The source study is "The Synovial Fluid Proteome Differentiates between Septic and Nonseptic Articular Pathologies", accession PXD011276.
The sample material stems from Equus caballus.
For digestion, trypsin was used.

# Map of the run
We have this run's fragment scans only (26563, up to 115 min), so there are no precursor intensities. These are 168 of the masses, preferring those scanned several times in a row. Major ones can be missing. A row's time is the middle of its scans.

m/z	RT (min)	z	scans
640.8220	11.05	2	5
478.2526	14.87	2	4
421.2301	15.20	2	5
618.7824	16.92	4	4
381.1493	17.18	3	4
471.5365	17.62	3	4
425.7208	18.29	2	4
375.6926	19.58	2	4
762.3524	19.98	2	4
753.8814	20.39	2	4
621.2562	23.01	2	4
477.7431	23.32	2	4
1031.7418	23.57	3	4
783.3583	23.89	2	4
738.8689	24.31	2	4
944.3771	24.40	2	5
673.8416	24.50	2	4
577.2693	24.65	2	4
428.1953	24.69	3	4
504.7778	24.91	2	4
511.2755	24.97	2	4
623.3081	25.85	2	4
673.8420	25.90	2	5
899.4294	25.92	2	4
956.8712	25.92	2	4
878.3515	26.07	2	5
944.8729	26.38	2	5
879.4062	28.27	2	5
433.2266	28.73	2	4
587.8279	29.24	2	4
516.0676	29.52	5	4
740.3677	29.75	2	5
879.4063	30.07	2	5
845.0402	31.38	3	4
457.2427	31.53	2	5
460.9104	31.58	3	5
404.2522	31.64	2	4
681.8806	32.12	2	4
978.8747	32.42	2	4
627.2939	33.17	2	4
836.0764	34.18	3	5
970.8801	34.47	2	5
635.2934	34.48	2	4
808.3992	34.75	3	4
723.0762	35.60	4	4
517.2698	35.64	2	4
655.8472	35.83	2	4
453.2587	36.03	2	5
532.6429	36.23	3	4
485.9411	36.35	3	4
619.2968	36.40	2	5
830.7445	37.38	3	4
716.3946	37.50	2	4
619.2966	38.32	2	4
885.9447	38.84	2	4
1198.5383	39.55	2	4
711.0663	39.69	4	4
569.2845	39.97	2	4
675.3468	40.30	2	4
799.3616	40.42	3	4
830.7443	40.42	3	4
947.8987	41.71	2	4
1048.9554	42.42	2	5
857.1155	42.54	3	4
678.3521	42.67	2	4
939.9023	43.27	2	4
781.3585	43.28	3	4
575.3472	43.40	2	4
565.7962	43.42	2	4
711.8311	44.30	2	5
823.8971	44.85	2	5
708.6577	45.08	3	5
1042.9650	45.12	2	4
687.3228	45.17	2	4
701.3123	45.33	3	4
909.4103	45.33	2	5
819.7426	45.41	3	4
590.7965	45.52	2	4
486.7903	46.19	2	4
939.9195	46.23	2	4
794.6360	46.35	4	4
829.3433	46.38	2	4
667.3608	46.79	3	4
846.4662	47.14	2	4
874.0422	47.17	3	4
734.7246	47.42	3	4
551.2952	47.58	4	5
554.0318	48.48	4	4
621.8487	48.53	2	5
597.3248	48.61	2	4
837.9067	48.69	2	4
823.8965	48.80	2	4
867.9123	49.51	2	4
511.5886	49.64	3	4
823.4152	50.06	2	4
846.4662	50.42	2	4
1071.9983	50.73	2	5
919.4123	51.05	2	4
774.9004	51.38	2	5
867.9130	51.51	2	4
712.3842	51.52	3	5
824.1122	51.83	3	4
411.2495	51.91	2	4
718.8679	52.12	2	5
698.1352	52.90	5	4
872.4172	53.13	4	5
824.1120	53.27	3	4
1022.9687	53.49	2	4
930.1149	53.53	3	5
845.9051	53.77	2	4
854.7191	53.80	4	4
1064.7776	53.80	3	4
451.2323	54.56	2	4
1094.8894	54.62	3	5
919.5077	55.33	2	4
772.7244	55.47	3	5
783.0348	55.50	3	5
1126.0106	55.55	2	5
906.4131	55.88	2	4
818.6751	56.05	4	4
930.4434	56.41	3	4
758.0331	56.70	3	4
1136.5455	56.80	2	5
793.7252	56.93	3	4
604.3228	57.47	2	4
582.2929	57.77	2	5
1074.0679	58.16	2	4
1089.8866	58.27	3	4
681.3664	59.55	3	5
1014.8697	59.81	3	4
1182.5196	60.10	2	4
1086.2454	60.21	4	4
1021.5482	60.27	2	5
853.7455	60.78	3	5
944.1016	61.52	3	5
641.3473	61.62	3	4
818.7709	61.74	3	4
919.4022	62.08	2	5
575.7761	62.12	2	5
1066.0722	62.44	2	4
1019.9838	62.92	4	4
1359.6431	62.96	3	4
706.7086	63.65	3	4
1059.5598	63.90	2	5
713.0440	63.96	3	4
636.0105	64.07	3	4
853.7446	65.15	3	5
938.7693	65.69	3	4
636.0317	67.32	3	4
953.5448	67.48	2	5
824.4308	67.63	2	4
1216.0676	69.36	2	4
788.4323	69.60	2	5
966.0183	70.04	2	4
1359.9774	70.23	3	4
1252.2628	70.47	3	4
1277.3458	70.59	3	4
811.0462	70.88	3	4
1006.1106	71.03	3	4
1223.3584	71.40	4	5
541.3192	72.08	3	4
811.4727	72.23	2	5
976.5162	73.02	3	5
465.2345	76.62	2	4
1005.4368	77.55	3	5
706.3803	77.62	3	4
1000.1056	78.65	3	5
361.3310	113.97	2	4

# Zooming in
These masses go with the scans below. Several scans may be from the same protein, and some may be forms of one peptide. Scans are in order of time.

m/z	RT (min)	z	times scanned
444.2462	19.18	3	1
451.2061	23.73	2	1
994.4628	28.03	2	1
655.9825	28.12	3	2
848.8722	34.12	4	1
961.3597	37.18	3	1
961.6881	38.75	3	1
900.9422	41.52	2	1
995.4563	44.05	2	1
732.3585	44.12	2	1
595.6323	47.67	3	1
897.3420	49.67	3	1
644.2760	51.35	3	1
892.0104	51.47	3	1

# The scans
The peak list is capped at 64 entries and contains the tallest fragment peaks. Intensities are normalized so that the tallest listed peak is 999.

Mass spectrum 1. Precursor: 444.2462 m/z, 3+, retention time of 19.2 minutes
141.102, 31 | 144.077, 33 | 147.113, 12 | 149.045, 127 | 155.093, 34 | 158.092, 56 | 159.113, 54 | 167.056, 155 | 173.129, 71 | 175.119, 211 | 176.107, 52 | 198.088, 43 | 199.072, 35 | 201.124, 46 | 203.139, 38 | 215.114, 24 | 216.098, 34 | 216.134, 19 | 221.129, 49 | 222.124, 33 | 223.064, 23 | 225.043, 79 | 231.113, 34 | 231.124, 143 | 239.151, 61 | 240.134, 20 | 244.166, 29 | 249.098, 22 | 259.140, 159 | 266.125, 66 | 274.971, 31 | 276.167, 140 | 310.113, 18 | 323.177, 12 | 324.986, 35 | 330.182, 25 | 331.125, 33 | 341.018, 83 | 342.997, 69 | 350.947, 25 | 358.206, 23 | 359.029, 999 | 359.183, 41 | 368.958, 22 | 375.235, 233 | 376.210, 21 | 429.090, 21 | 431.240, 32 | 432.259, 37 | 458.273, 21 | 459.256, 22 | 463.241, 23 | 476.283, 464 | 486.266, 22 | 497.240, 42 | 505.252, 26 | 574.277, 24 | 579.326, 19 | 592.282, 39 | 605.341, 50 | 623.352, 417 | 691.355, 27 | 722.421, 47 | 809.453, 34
Leading candidate: QKHQSVFTVTR, secure
From: Adiponectin B (ADIB, A0A3B0ITF5)
Peak labels: 158.092: y1-NH3; 173.129: internal-TV-CO; 175.119: y1; 198.088: internal-QS-H2O; 201.124: internal-TV; 216.098: internal-QS; 239.151: b2-H2O; 240.134: b2-NH3; 259.140: y2-NH3; 266.125: internal-HQ; 276.167: y2; 358.206: y3-NH3; 375.235: y3; 376.210: b3-H2O; 458.273: y4-H2O; 459.256: y4-NH3; 476.283: y4; 505.252: b4-NH3; 592.282: b5-NH3; 605.341: y5-H2O; 623.352: y5; 691.355: b6-NH3; 722.421: y6; 809.453: y7

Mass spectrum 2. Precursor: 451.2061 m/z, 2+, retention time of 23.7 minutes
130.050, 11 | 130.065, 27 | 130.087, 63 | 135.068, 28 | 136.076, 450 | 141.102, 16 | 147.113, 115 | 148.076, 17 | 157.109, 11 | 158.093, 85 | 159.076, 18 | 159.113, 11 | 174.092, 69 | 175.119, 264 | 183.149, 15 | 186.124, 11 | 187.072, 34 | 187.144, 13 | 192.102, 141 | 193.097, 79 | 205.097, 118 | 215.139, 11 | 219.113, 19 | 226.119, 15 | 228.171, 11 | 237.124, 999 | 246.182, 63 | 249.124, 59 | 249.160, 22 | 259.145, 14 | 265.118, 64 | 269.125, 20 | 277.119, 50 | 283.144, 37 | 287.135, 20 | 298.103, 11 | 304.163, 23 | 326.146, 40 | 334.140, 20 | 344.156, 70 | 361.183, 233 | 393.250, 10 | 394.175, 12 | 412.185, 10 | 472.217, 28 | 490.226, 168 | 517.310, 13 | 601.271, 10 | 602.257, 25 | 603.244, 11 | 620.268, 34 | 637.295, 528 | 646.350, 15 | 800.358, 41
Leading candidate: TYFEGER, secure
From: Protein kinase C-binding protein NELL2 (NELL2, A0A3Q2I2D6)
Peak labels: 136.076: imm. Y; 157.109: y1-H2O; 158.093: y1-NH3; 159.076: internal-EG-CO; 175.119: y1; 187.072: internal-EG; 237.124: a2; 249.124: internal-FE-CO; 265.118: b2; 277.119: internal-FE; 287.135: y2-NH3; 304.163: y2; 334.140: internal-FEG; 344.156: y3-NH3; 361.183: y3; 394.175: b3-H2O; 412.185: b3; 472.217: y4-H2O; 490.226: y4; 620.268: y5-NH3; 637.295: y5; 800.358: y6

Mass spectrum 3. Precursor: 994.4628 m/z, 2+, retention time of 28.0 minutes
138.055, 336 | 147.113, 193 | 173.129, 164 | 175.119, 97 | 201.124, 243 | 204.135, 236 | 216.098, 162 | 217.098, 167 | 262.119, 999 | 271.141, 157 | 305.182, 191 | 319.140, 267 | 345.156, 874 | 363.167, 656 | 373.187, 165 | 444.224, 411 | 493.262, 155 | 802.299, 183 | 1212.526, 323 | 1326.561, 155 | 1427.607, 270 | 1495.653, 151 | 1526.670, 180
Leading candidate: FNTVVTNPQGHYDTSTGK and a sodium ion in place of a proton (+21.982 Da), position not fixed by the fragments, probable
From: Adiponectin B (ADIB, A0A3B0ITF5)
Peak labels: 147.113: y1; 173.129: internal-TV-CO; 201.124: internal-TV; 204.135: y2; 216.098: internal-NT; 262.119: b2; 305.182: y3; 345.156: b3-H2O; 363.167: b3; 444.224: b4-H2O; 493.262: y5; 1212.526: y11; 1326.561: y12; 1427.607: y13; 1495.653: b13; 1526.670: y14

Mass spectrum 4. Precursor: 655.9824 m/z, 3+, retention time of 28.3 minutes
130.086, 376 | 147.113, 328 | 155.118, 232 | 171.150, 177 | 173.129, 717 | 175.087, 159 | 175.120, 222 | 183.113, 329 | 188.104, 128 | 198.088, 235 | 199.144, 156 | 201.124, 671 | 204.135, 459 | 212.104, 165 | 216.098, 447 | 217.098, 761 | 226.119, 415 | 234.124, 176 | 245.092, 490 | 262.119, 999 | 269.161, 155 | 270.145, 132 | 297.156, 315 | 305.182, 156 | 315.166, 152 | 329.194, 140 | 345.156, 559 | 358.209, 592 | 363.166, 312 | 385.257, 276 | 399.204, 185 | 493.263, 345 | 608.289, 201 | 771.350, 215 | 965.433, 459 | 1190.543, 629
Relative to scan 3, this peptide measures about 21.99 Da lighter. Recurring here: that scan's b2, b3, y1, y2, y3 and y5. Moved by the same mass: scan 3's y11 to 1190.543.
Leading candidate: FNTVVTNPQGHYDTSTGK, secure
From: Adiponectin B (ADIB, A0A3B0ITF5)
Peak labels: 130.086: y1-NH3; 147.113: y1; 171.150: internal-VV-CO; 173.129: internal-TV-CO; 183.113: internal-TV-H2O; 188.104: internal-NT-CO; 198.088: internal-NT-H2O; 199.144: internal-VV; 201.124: internal-TV; 204.135: y2; 212.104: internal-NP; 216.098: internal-NT; 226.119: internal-PQ; 234.124: a2; 245.092: b2-NH3; 262.119: b2; 297.156: internal-NTV-H2O; 305.182: y3; 315.166: internal-NTV; 345.156: b3-H2O; 363.166: b3; 493.263: y5; 608.289: y6; 771.350: y7; 965.433: y9; 1190.543: y11

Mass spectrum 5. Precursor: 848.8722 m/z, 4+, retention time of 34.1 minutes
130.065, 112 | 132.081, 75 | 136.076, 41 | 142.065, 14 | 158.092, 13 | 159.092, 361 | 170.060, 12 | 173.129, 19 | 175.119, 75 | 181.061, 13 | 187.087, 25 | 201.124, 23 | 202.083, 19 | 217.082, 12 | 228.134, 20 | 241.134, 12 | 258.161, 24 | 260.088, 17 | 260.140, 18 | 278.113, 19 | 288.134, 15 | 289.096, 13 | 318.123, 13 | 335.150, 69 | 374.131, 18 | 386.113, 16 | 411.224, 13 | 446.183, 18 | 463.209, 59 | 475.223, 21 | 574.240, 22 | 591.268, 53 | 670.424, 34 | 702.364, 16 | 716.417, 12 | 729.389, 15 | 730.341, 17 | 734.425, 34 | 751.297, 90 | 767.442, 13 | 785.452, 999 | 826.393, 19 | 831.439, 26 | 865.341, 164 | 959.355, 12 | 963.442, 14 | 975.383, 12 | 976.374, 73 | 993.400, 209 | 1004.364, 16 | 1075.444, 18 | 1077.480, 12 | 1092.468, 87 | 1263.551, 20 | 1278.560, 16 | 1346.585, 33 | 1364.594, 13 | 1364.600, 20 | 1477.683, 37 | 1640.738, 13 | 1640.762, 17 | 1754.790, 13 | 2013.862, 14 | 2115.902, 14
Leading candidate: LSSQC(+57.02)LHHNGETLYNSGDTWVQNC(+57.02)QQC(+57.02)R, secure
From: Protein kinase C-binding protein NELL2 (NELL2, A0A3Q2I2D6)
Peak labels: 136.076: imm. Y; 158.092: y1-NH3; 159.092: imm. W; 173.129: a2; 175.119: y1; 201.124: b2; 202.083: internal-NS; 217.082: internal-DT; 228.134: internal-VQ; 260.088: internal-SGD; 260.140: internal-TW-CO; 278.113: internal-YN; 288.134: internal-TW; 289.096: internal-QC(+57.02); 318.123: y2-NH3; 335.150: y2; 374.131: internal-NSGD; 446.183: y3-NH3; 463.209: y3; 574.240: y4-NH3; 591.268: y4; 730.341: b13-H2O²⁺; 751.297: y5; 826.393: b7; 865.341: y6; 963.442: b8; 976.374: y7-NH3; 993.400: y7; 1075.444: y8-NH3; 1077.480: b9; 1092.468: y8; 1263.551: b11; 1346.585: b12-H2O; 1364.600: b12; 1477.683: b13; 1640.738: b14; 1754.790: b15; 2013.862: b18

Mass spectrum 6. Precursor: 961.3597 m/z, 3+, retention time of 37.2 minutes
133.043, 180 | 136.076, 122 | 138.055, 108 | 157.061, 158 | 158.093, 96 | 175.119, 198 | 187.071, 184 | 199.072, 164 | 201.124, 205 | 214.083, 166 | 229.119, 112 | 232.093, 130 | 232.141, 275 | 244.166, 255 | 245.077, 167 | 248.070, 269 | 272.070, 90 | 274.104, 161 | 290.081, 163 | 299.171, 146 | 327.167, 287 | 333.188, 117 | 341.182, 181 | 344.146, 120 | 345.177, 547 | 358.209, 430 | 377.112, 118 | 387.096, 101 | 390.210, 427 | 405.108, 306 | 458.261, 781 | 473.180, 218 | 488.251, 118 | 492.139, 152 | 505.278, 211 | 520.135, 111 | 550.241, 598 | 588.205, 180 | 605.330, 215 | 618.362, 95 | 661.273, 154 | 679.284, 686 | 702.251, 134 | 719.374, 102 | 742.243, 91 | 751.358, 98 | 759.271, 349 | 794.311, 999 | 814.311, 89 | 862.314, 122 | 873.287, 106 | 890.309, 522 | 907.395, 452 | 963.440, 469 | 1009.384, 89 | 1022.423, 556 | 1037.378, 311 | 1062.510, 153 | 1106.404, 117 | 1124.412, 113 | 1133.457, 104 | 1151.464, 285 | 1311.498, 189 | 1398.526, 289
Leading candidate: DGYHDNGMFSSSGESC(+57.02)EDIDEC(+57.02)GTGR, secure
From: Protein kinase C-binding protein NELL2 (NELL2, A0A3Q2I2D6)
Peak labels: 133.043: imm. C(cam); 136.076: imm. Y; 158.093: y1-NH3; 175.119: y1; 187.071: internal-GE; 201.124: internal-DI-CO; 214.083: internal-SSG-H2O; 229.119: internal-DI; 232.093: internal-SSG; 232.141: y2; 245.077: internal-ED; 248.070: internal-SC(+57.02); 272.070: internal-C(+57.02)E-H2O; 274.104: internal-SGE; 290.081: internal-C(+57.02)E; 333.188: y3; 344.146: internal-DID; 377.112: internal-ESC(+57.02); 387.096: internal-C(+57.02)ED-H2O; 390.210: y4; 405.108: internal-C(+57.02)ED; 473.180: b4; 492.139: internal-SC(+57.02)ED; 550.241: y5; 588.205: b5; 661.273: y6-H2O; 679.284: y6; 702.251: b6; 742.243: b7-NH3; 759.271: b7; 794.311: y7; 862.314: a8; 873.287: b8-NH3; 890.309: b8; 907.395: y8; 1009.384: a9; 1022.423: y9; 1037.378: b9; 1106.404: b10-H2O; 1124.412: b10; 1133.457: y10-H2O; 1151.464: y10; 1311.498: y11; 1398.526: y12

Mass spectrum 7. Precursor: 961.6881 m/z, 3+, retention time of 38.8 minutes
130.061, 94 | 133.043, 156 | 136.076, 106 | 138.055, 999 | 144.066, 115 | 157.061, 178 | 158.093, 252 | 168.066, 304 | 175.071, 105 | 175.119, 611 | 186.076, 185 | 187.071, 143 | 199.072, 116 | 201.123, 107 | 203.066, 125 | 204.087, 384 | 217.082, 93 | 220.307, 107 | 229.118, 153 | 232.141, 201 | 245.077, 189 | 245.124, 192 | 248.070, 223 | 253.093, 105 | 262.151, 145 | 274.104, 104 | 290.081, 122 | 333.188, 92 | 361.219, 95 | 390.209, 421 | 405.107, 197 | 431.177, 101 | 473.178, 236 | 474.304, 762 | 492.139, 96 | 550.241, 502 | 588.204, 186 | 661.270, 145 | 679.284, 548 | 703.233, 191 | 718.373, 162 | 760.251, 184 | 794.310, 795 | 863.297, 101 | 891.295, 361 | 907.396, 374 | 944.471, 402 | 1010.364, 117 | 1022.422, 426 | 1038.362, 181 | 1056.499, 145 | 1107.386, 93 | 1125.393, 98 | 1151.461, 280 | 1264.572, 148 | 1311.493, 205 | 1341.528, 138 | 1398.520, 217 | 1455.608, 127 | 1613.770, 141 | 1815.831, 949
Against scan 6, the neutral mass is about 0.99 Da heavier. Shared peaks include that scan's y5, y6, y7, y8, y9, y10, y11 and y12. Shifted by that mass: scan 6's b6 to 703.233, b7 to 760.251, b8 to 891.295, b9 to 1038.362, b10 to 1125.393.
Leading candidate: DGYHDN(+0.98)GMFSSSGESC(+57.02)EDIDEC(+57.02)GTGR, secure
From: Protein kinase C-binding protein NELL2 (NELL2, A0A3Q2I2D6)
Peak labels: 133.043: imm. C(cam); 136.076: imm. Y; 157.061: internal-SS-H2O; 158.093: y1-NH3; 175.071: internal-SS; 175.119: y1; 187.071: internal-GE; 199.072: internal-ES-H2O; 201.123: internal-DI-CO; 217.082: internal-ES; 229.118: internal-DI; 232.141: y2; 245.077: internal-ED; 248.070: internal-SC(+57.02); 253.093: internal-HD; 274.104: internal-SGE; 290.081: internal-C(+57.02)E; 333.188: y3; 390.209: y4; 405.107: internal-C(+57.02)ED; 473.178: b4; 492.139: internal-SC(+57.02)ED; 550.241: y5; 588.204: b5; 661.270: y6-H2O; 679.284: y6; 703.233: b6; 760.251: b7; 794.310: y7; 863.297: a8; 891.295: b8; 907.396: y8; 1010.364: a9; 1022.422: y9; 1038.362: b9; 1107.386: b10-H2O; 1125.393: b10; 1151.461: y10; 1311.493: y11; 1398.520: y12

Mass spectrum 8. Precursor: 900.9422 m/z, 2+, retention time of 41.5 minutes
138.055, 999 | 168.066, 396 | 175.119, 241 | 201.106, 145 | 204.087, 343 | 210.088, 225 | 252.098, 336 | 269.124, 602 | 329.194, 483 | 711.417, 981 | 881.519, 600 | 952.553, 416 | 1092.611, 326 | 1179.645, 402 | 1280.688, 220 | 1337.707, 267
Leading candidate: NGPMGTSGM(+15.99)AGLP(+15.99)GLVGPR, outside chance / NGPM(+15.99)GTSGMAGLP(+15.99)GLVGPR, outside chance
The peaks do not settle the modification site.
From: Adiponectin B (ADIB, A0A3B0ITF5), if the peptide is right
Peak labels, taking the likeliest candidate: 175.119: y1; 252.098: b3-NH3; 269.124: b3; 329.194: y3; 711.417: y7; 881.519: y9; 952.553: y10; 1092.611: y12-CH4SO; 1179.645: y13-CH4SO; 1280.688: y14-CH4SO

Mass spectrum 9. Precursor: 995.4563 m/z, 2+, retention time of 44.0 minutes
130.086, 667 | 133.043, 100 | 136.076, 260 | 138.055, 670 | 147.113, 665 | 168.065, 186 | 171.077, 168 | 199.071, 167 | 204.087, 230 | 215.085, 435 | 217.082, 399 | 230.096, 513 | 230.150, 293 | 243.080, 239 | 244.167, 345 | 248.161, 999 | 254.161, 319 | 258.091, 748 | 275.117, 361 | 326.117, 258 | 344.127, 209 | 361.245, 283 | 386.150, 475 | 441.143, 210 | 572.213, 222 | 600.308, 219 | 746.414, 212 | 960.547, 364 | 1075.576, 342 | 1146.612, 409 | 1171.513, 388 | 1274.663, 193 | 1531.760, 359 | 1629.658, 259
Leading candidate: C(+39.99)VTDPC(+57.02)QADTIRNDITK, favoured
From: Protein kinase C-binding protein NELL2 (NELL2, A0A3Q2I2D6), if the peptide is right
Peak labels: 130.086: y1-NH3; 133.043: imm. C(cam); 147.113: y1; 199.071: internal-TD-H2O; 215.085: a2; 217.082: internal-TD; 230.096: internal-PC(+57.02)-CO; 230.150: y2-H2O; 243.080: b2; 248.161: y2; 258.091: internal-PC(+57.02); 326.117: b3-H2O; 344.127: b3; 361.245: y3; 386.150: internal-PC(+57.02)Q; 441.143: b4-H2O; 572.213: internal-PC(+57.02)QAD; 746.414: y6; 960.547: y8; 1075.576: y9; 1146.612: y10; 1274.663: y11; 1531.760: y13; 1629.658: b14

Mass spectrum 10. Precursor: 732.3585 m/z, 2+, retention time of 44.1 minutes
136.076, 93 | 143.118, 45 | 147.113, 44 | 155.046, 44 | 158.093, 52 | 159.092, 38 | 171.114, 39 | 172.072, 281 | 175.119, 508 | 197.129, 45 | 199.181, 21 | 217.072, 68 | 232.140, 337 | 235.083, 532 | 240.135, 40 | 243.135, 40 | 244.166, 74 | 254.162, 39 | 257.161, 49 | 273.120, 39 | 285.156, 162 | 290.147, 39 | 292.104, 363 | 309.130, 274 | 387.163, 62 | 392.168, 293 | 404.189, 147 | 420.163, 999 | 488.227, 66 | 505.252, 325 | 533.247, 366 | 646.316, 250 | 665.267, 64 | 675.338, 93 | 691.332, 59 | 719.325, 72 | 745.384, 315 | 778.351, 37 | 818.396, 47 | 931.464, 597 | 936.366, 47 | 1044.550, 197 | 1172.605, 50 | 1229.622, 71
Leading candidate: HN(-17.03)GQIWVLENDR, favoured
From: Protein kinase C-binding protein NELL2 (NELL2, A0A3Q2I2D6), if the peptide is right
Peak labels: 155.046: internal-N(-17.03)G; 158.093: y1-NH3; 159.092: imm. W; 175.119: y1; 217.072: b2-H2O; 235.083: b2; 243.135: internal-LE; 273.120: y2-NH3; 290.147: y2; 292.104: b3; 387.163: y3-NH3; 392.168: a4; 404.189: y3; 420.163: b4; 505.252: a5; 533.247: b5; 646.316: y5; 691.332: a6; 719.325: b6; 745.384: y6; 818.396: b7; 1044.550: y8; 1172.605: y9; 1229.622: y10

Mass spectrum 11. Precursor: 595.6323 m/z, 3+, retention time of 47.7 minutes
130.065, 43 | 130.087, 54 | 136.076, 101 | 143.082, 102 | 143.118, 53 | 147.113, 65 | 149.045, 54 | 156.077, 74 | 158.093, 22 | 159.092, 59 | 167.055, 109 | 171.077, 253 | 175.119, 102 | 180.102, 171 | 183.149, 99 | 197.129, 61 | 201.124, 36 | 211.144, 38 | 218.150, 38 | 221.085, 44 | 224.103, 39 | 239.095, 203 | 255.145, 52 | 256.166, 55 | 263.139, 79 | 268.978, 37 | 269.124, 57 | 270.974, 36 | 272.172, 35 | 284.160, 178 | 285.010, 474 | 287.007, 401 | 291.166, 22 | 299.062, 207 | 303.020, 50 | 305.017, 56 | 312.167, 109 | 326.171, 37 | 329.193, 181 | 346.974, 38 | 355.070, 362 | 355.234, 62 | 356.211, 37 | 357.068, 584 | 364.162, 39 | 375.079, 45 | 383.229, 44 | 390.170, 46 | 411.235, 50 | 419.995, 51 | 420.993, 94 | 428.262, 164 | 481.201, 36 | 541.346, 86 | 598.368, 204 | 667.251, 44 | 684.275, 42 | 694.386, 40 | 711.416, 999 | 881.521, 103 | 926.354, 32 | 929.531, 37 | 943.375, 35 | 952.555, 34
Leading candidate: NGPMGTSGMAGLP(+15.99)GLVGPR, secure
From: Adiponectin B (ADIB, A0A3B0ITF5)
Peak labels: 158.093: y1-NH3; 175.119: y1; 255.145: y2-NH3; 269.124: b3; 272.172: y2; 284.160: internal-GLP(+15.99); 312.167: y3-NH3; 329.193: y3; 356.211: y7²⁺; 383.229: internal-P(+15.99)GLV; 411.235: y4-NH3; 428.262: y4; 541.346: y5; 598.368: y6; 684.275: b8-H2O; 694.386: y7-NH3; 711.416: y7; 881.521: y9; 943.375: b11-H2O; 952.555: y10

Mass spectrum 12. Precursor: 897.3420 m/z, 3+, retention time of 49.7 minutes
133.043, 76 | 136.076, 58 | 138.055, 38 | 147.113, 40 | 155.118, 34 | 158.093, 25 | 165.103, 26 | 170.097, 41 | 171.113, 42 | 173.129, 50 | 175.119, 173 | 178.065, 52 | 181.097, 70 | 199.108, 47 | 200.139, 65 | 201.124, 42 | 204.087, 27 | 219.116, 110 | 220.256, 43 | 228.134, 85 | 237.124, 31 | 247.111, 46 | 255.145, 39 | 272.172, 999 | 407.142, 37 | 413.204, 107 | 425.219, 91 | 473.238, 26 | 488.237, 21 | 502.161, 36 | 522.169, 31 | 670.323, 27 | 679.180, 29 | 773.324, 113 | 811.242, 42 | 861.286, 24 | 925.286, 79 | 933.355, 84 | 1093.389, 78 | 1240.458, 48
Leading candidate: M(+15.99)VC(+57.02)DC(+57.02)ENPTVDLFC(+57.02)C(+57.02)PEC(+57.02)DPR, secure
From: Protein kinase C-binding protein NELL2 (NELL2, A0A3Q2I2D6)
Peak labels: 133.043: imm. C(cam); 158.093: y1-NH3; 171.113: internal-PT-CO; 173.129: internal-TV-CO; 175.119: y1; 181.097: internal-PT-H2O; 199.108: internal-PT; 201.124: internal-TV; 219.116: a2; 247.111: b2; 255.145: y2-NH3; 272.172: y2; 407.142: b3; 413.204: internal-PTVD; 502.161: internal-PEC(+57.02)D; 522.169: b4; 773.324: y6; 811.242: b6; 861.286: b7-CH4SO; 925.286: b7; 933.355: y7; 1093.389: y8; 1240.458: y9

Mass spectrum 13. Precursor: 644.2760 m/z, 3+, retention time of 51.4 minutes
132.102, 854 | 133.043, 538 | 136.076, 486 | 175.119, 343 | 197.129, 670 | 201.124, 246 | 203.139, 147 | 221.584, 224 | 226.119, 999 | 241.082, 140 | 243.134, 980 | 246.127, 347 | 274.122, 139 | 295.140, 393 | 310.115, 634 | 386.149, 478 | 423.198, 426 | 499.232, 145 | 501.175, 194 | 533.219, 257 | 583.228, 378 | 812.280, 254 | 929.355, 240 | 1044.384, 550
Leading candidate: N(+0.98)GHIC(+57.02)C(+57.02)SVDPQC(+57.02)LQEL, probable
From: Protein kinase C-binding protein NELL2 (NELL2, A0A3Q2I2D6)
Peak labels: 132.102: y1; 133.043: imm. C(cam); 226.119: internal-PQ; 243.134: y2-H2O; 246.127: internal-IC(+57.02)-CO; 274.122: internal-IC(+57.02); 310.115: b3; 386.149: internal-PQC(+57.02); 423.198: b4; 499.232: internal-PQC(+57.02)L; 501.175: internal-DPQC(+57.02); 583.228: b5; 812.280: b7-H2O; 929.355: b8; 1044.384: b9

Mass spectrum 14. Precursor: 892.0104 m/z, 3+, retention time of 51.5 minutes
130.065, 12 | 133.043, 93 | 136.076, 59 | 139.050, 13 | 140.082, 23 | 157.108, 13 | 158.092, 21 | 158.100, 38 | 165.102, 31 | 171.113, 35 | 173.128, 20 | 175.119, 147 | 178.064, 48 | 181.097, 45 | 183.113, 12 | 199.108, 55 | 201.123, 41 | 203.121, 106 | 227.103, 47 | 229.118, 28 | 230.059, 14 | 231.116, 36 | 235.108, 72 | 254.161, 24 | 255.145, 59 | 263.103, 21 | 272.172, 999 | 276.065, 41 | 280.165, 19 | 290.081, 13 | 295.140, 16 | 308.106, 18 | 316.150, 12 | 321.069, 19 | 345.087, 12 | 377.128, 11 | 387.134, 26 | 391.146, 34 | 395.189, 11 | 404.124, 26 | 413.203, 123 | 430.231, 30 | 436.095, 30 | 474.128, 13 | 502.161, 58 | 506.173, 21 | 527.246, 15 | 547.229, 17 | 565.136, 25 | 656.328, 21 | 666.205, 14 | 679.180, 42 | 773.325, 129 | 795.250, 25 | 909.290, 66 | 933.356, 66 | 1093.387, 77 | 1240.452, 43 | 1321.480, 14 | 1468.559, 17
Against scan 12, this peptide measures about 15.99 Da lighter. Shared peaks include scan 12's y1, y2, y6, y7, y8 and y9. Moved by the same mass: scan 12's b2 to 231.116, b3 to 391.146, b4 to 506.173, b6 to 795.250, b7 to 909.290.
Leading candidate: MVC(+57.02)DC(+57.02)ENPTVDLFC(+57.02)C(+57.02)PEC(+57.02)DPR, secure
From: Protein kinase C-binding protein NELL2 (NELL2, A0A3Q2I2D6)
Peak labels: 133.043: imm. C(cam); 157.108: y1-H2O; 158.092: y1-NH3; 171.113: internal-PT-CO; 173.128: internal-TV-CO; 175.119: y1; 181.097: internal-PT-H2O; 183.113: internal-TV-H2O; 199.108: internal-PT; 201.123: internal-TV; 203.121: a2; 227.103: internal-PE; 229.118: internal-DL; 231.116: b2; 254.161: y2-H2O; 255.145: y2-NH3; 272.172: y2; 276.065: internal-C(+57.02)D; 290.081: internal-C(+57.02)E; 308.106: internal-FC(+57.02); 316.150: internal-TVD; 321.069: internal-C(+57.02)C(+57.02); 387.134: internal-C(+57.02)PE; 391.146: b3; 404.124: internal-C(+57.02)EN; 413.203: internal-PTVD; 436.095: internal-C(+57.02)DC(+57.02); 502.161: internal-PEC(+57.02)D; 506.173: b4; 547.229: y4; 565.136: internal-C(+57.02)DC(+57.02)E; 666.205: b5; 773.325: y6; 795.250: b6; 909.290: b7; 933.356: y7; 1093.387: y8; 1240.452: y9; 1321.480: b11; 1468.559: y11

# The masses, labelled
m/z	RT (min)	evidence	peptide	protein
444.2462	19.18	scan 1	QKHQSVFTVTR	ADIB
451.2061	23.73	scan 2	TYFEGER	NELL2
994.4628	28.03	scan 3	FNTVVTNPQGHYDTSTGK with a sodium ion in place of a proton (+21.982 Da); the site is not settled	ADIB
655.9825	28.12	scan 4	FNTVVTNPQGHYDTSTGK	ADIB
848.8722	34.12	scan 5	LSSQC(+57.02)LHHNGETLYNSGDTWVQNC(+57.02)QQC(+57.02)R	NELL2
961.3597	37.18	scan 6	DGYHDNGMFSSSGESC(+57.02)EDIDEC(+57.02)GTGR	NELL2
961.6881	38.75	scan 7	DGYHDN(+0.98)GMFSSSGESC(+57.02)EDIDEC(+57.02)GTGR	NELL2
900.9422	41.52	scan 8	NGPMGTSGM(+15.99)AGLP(+15.99)GLVGPR (only a guess)	ADIB, if the peptide is right
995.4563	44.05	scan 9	C(+39.99)VTDPC(+57.02)QADTIRNDITK (uncertain)	NELL2, if the peptide is right
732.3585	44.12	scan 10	HN(-17.03)GQIWVLENDR (uncertain)	NELL2, if the peptide is right
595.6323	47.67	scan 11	NGPMGTSGMAGLP(+15.99)GLVGPR	ADIB
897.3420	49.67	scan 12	M(+15.99)VC(+57.02)DC(+57.02)ENPTVDLFC(+57.02)C(+57.02)PEC(+57.02)DPR	NELL2
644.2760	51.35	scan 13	N(+0.98)GHIC(+57.02)C(+57.02)SVDPQC(+57.02)LQEL	NELL2
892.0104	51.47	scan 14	MVC(+57.02)DC(+57.02)ENPTVDLFC(+57.02)C(+57.02)PEC(+57.02)DPR	NELL2

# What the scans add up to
- Scans 1, 3, 4 and 11: 3 peptides of Adiponectin B (ADIB, A0A3B0ITF5). These scans cover residues 105-123, 134-144 and 158-175 of its 263 residues. Scan 8 may belong here too.
- Scans 2, 5, 6, 7, 12, 13 and 14: 5 peptides of Protein kinase C-binding protein NELL2 (NELL2, A0A3Q2I2D6). These scans cover residues 391-397, 636-661, 726-774 and 852-867 of its 867 residues. Scans 9 and 10 may belong here too.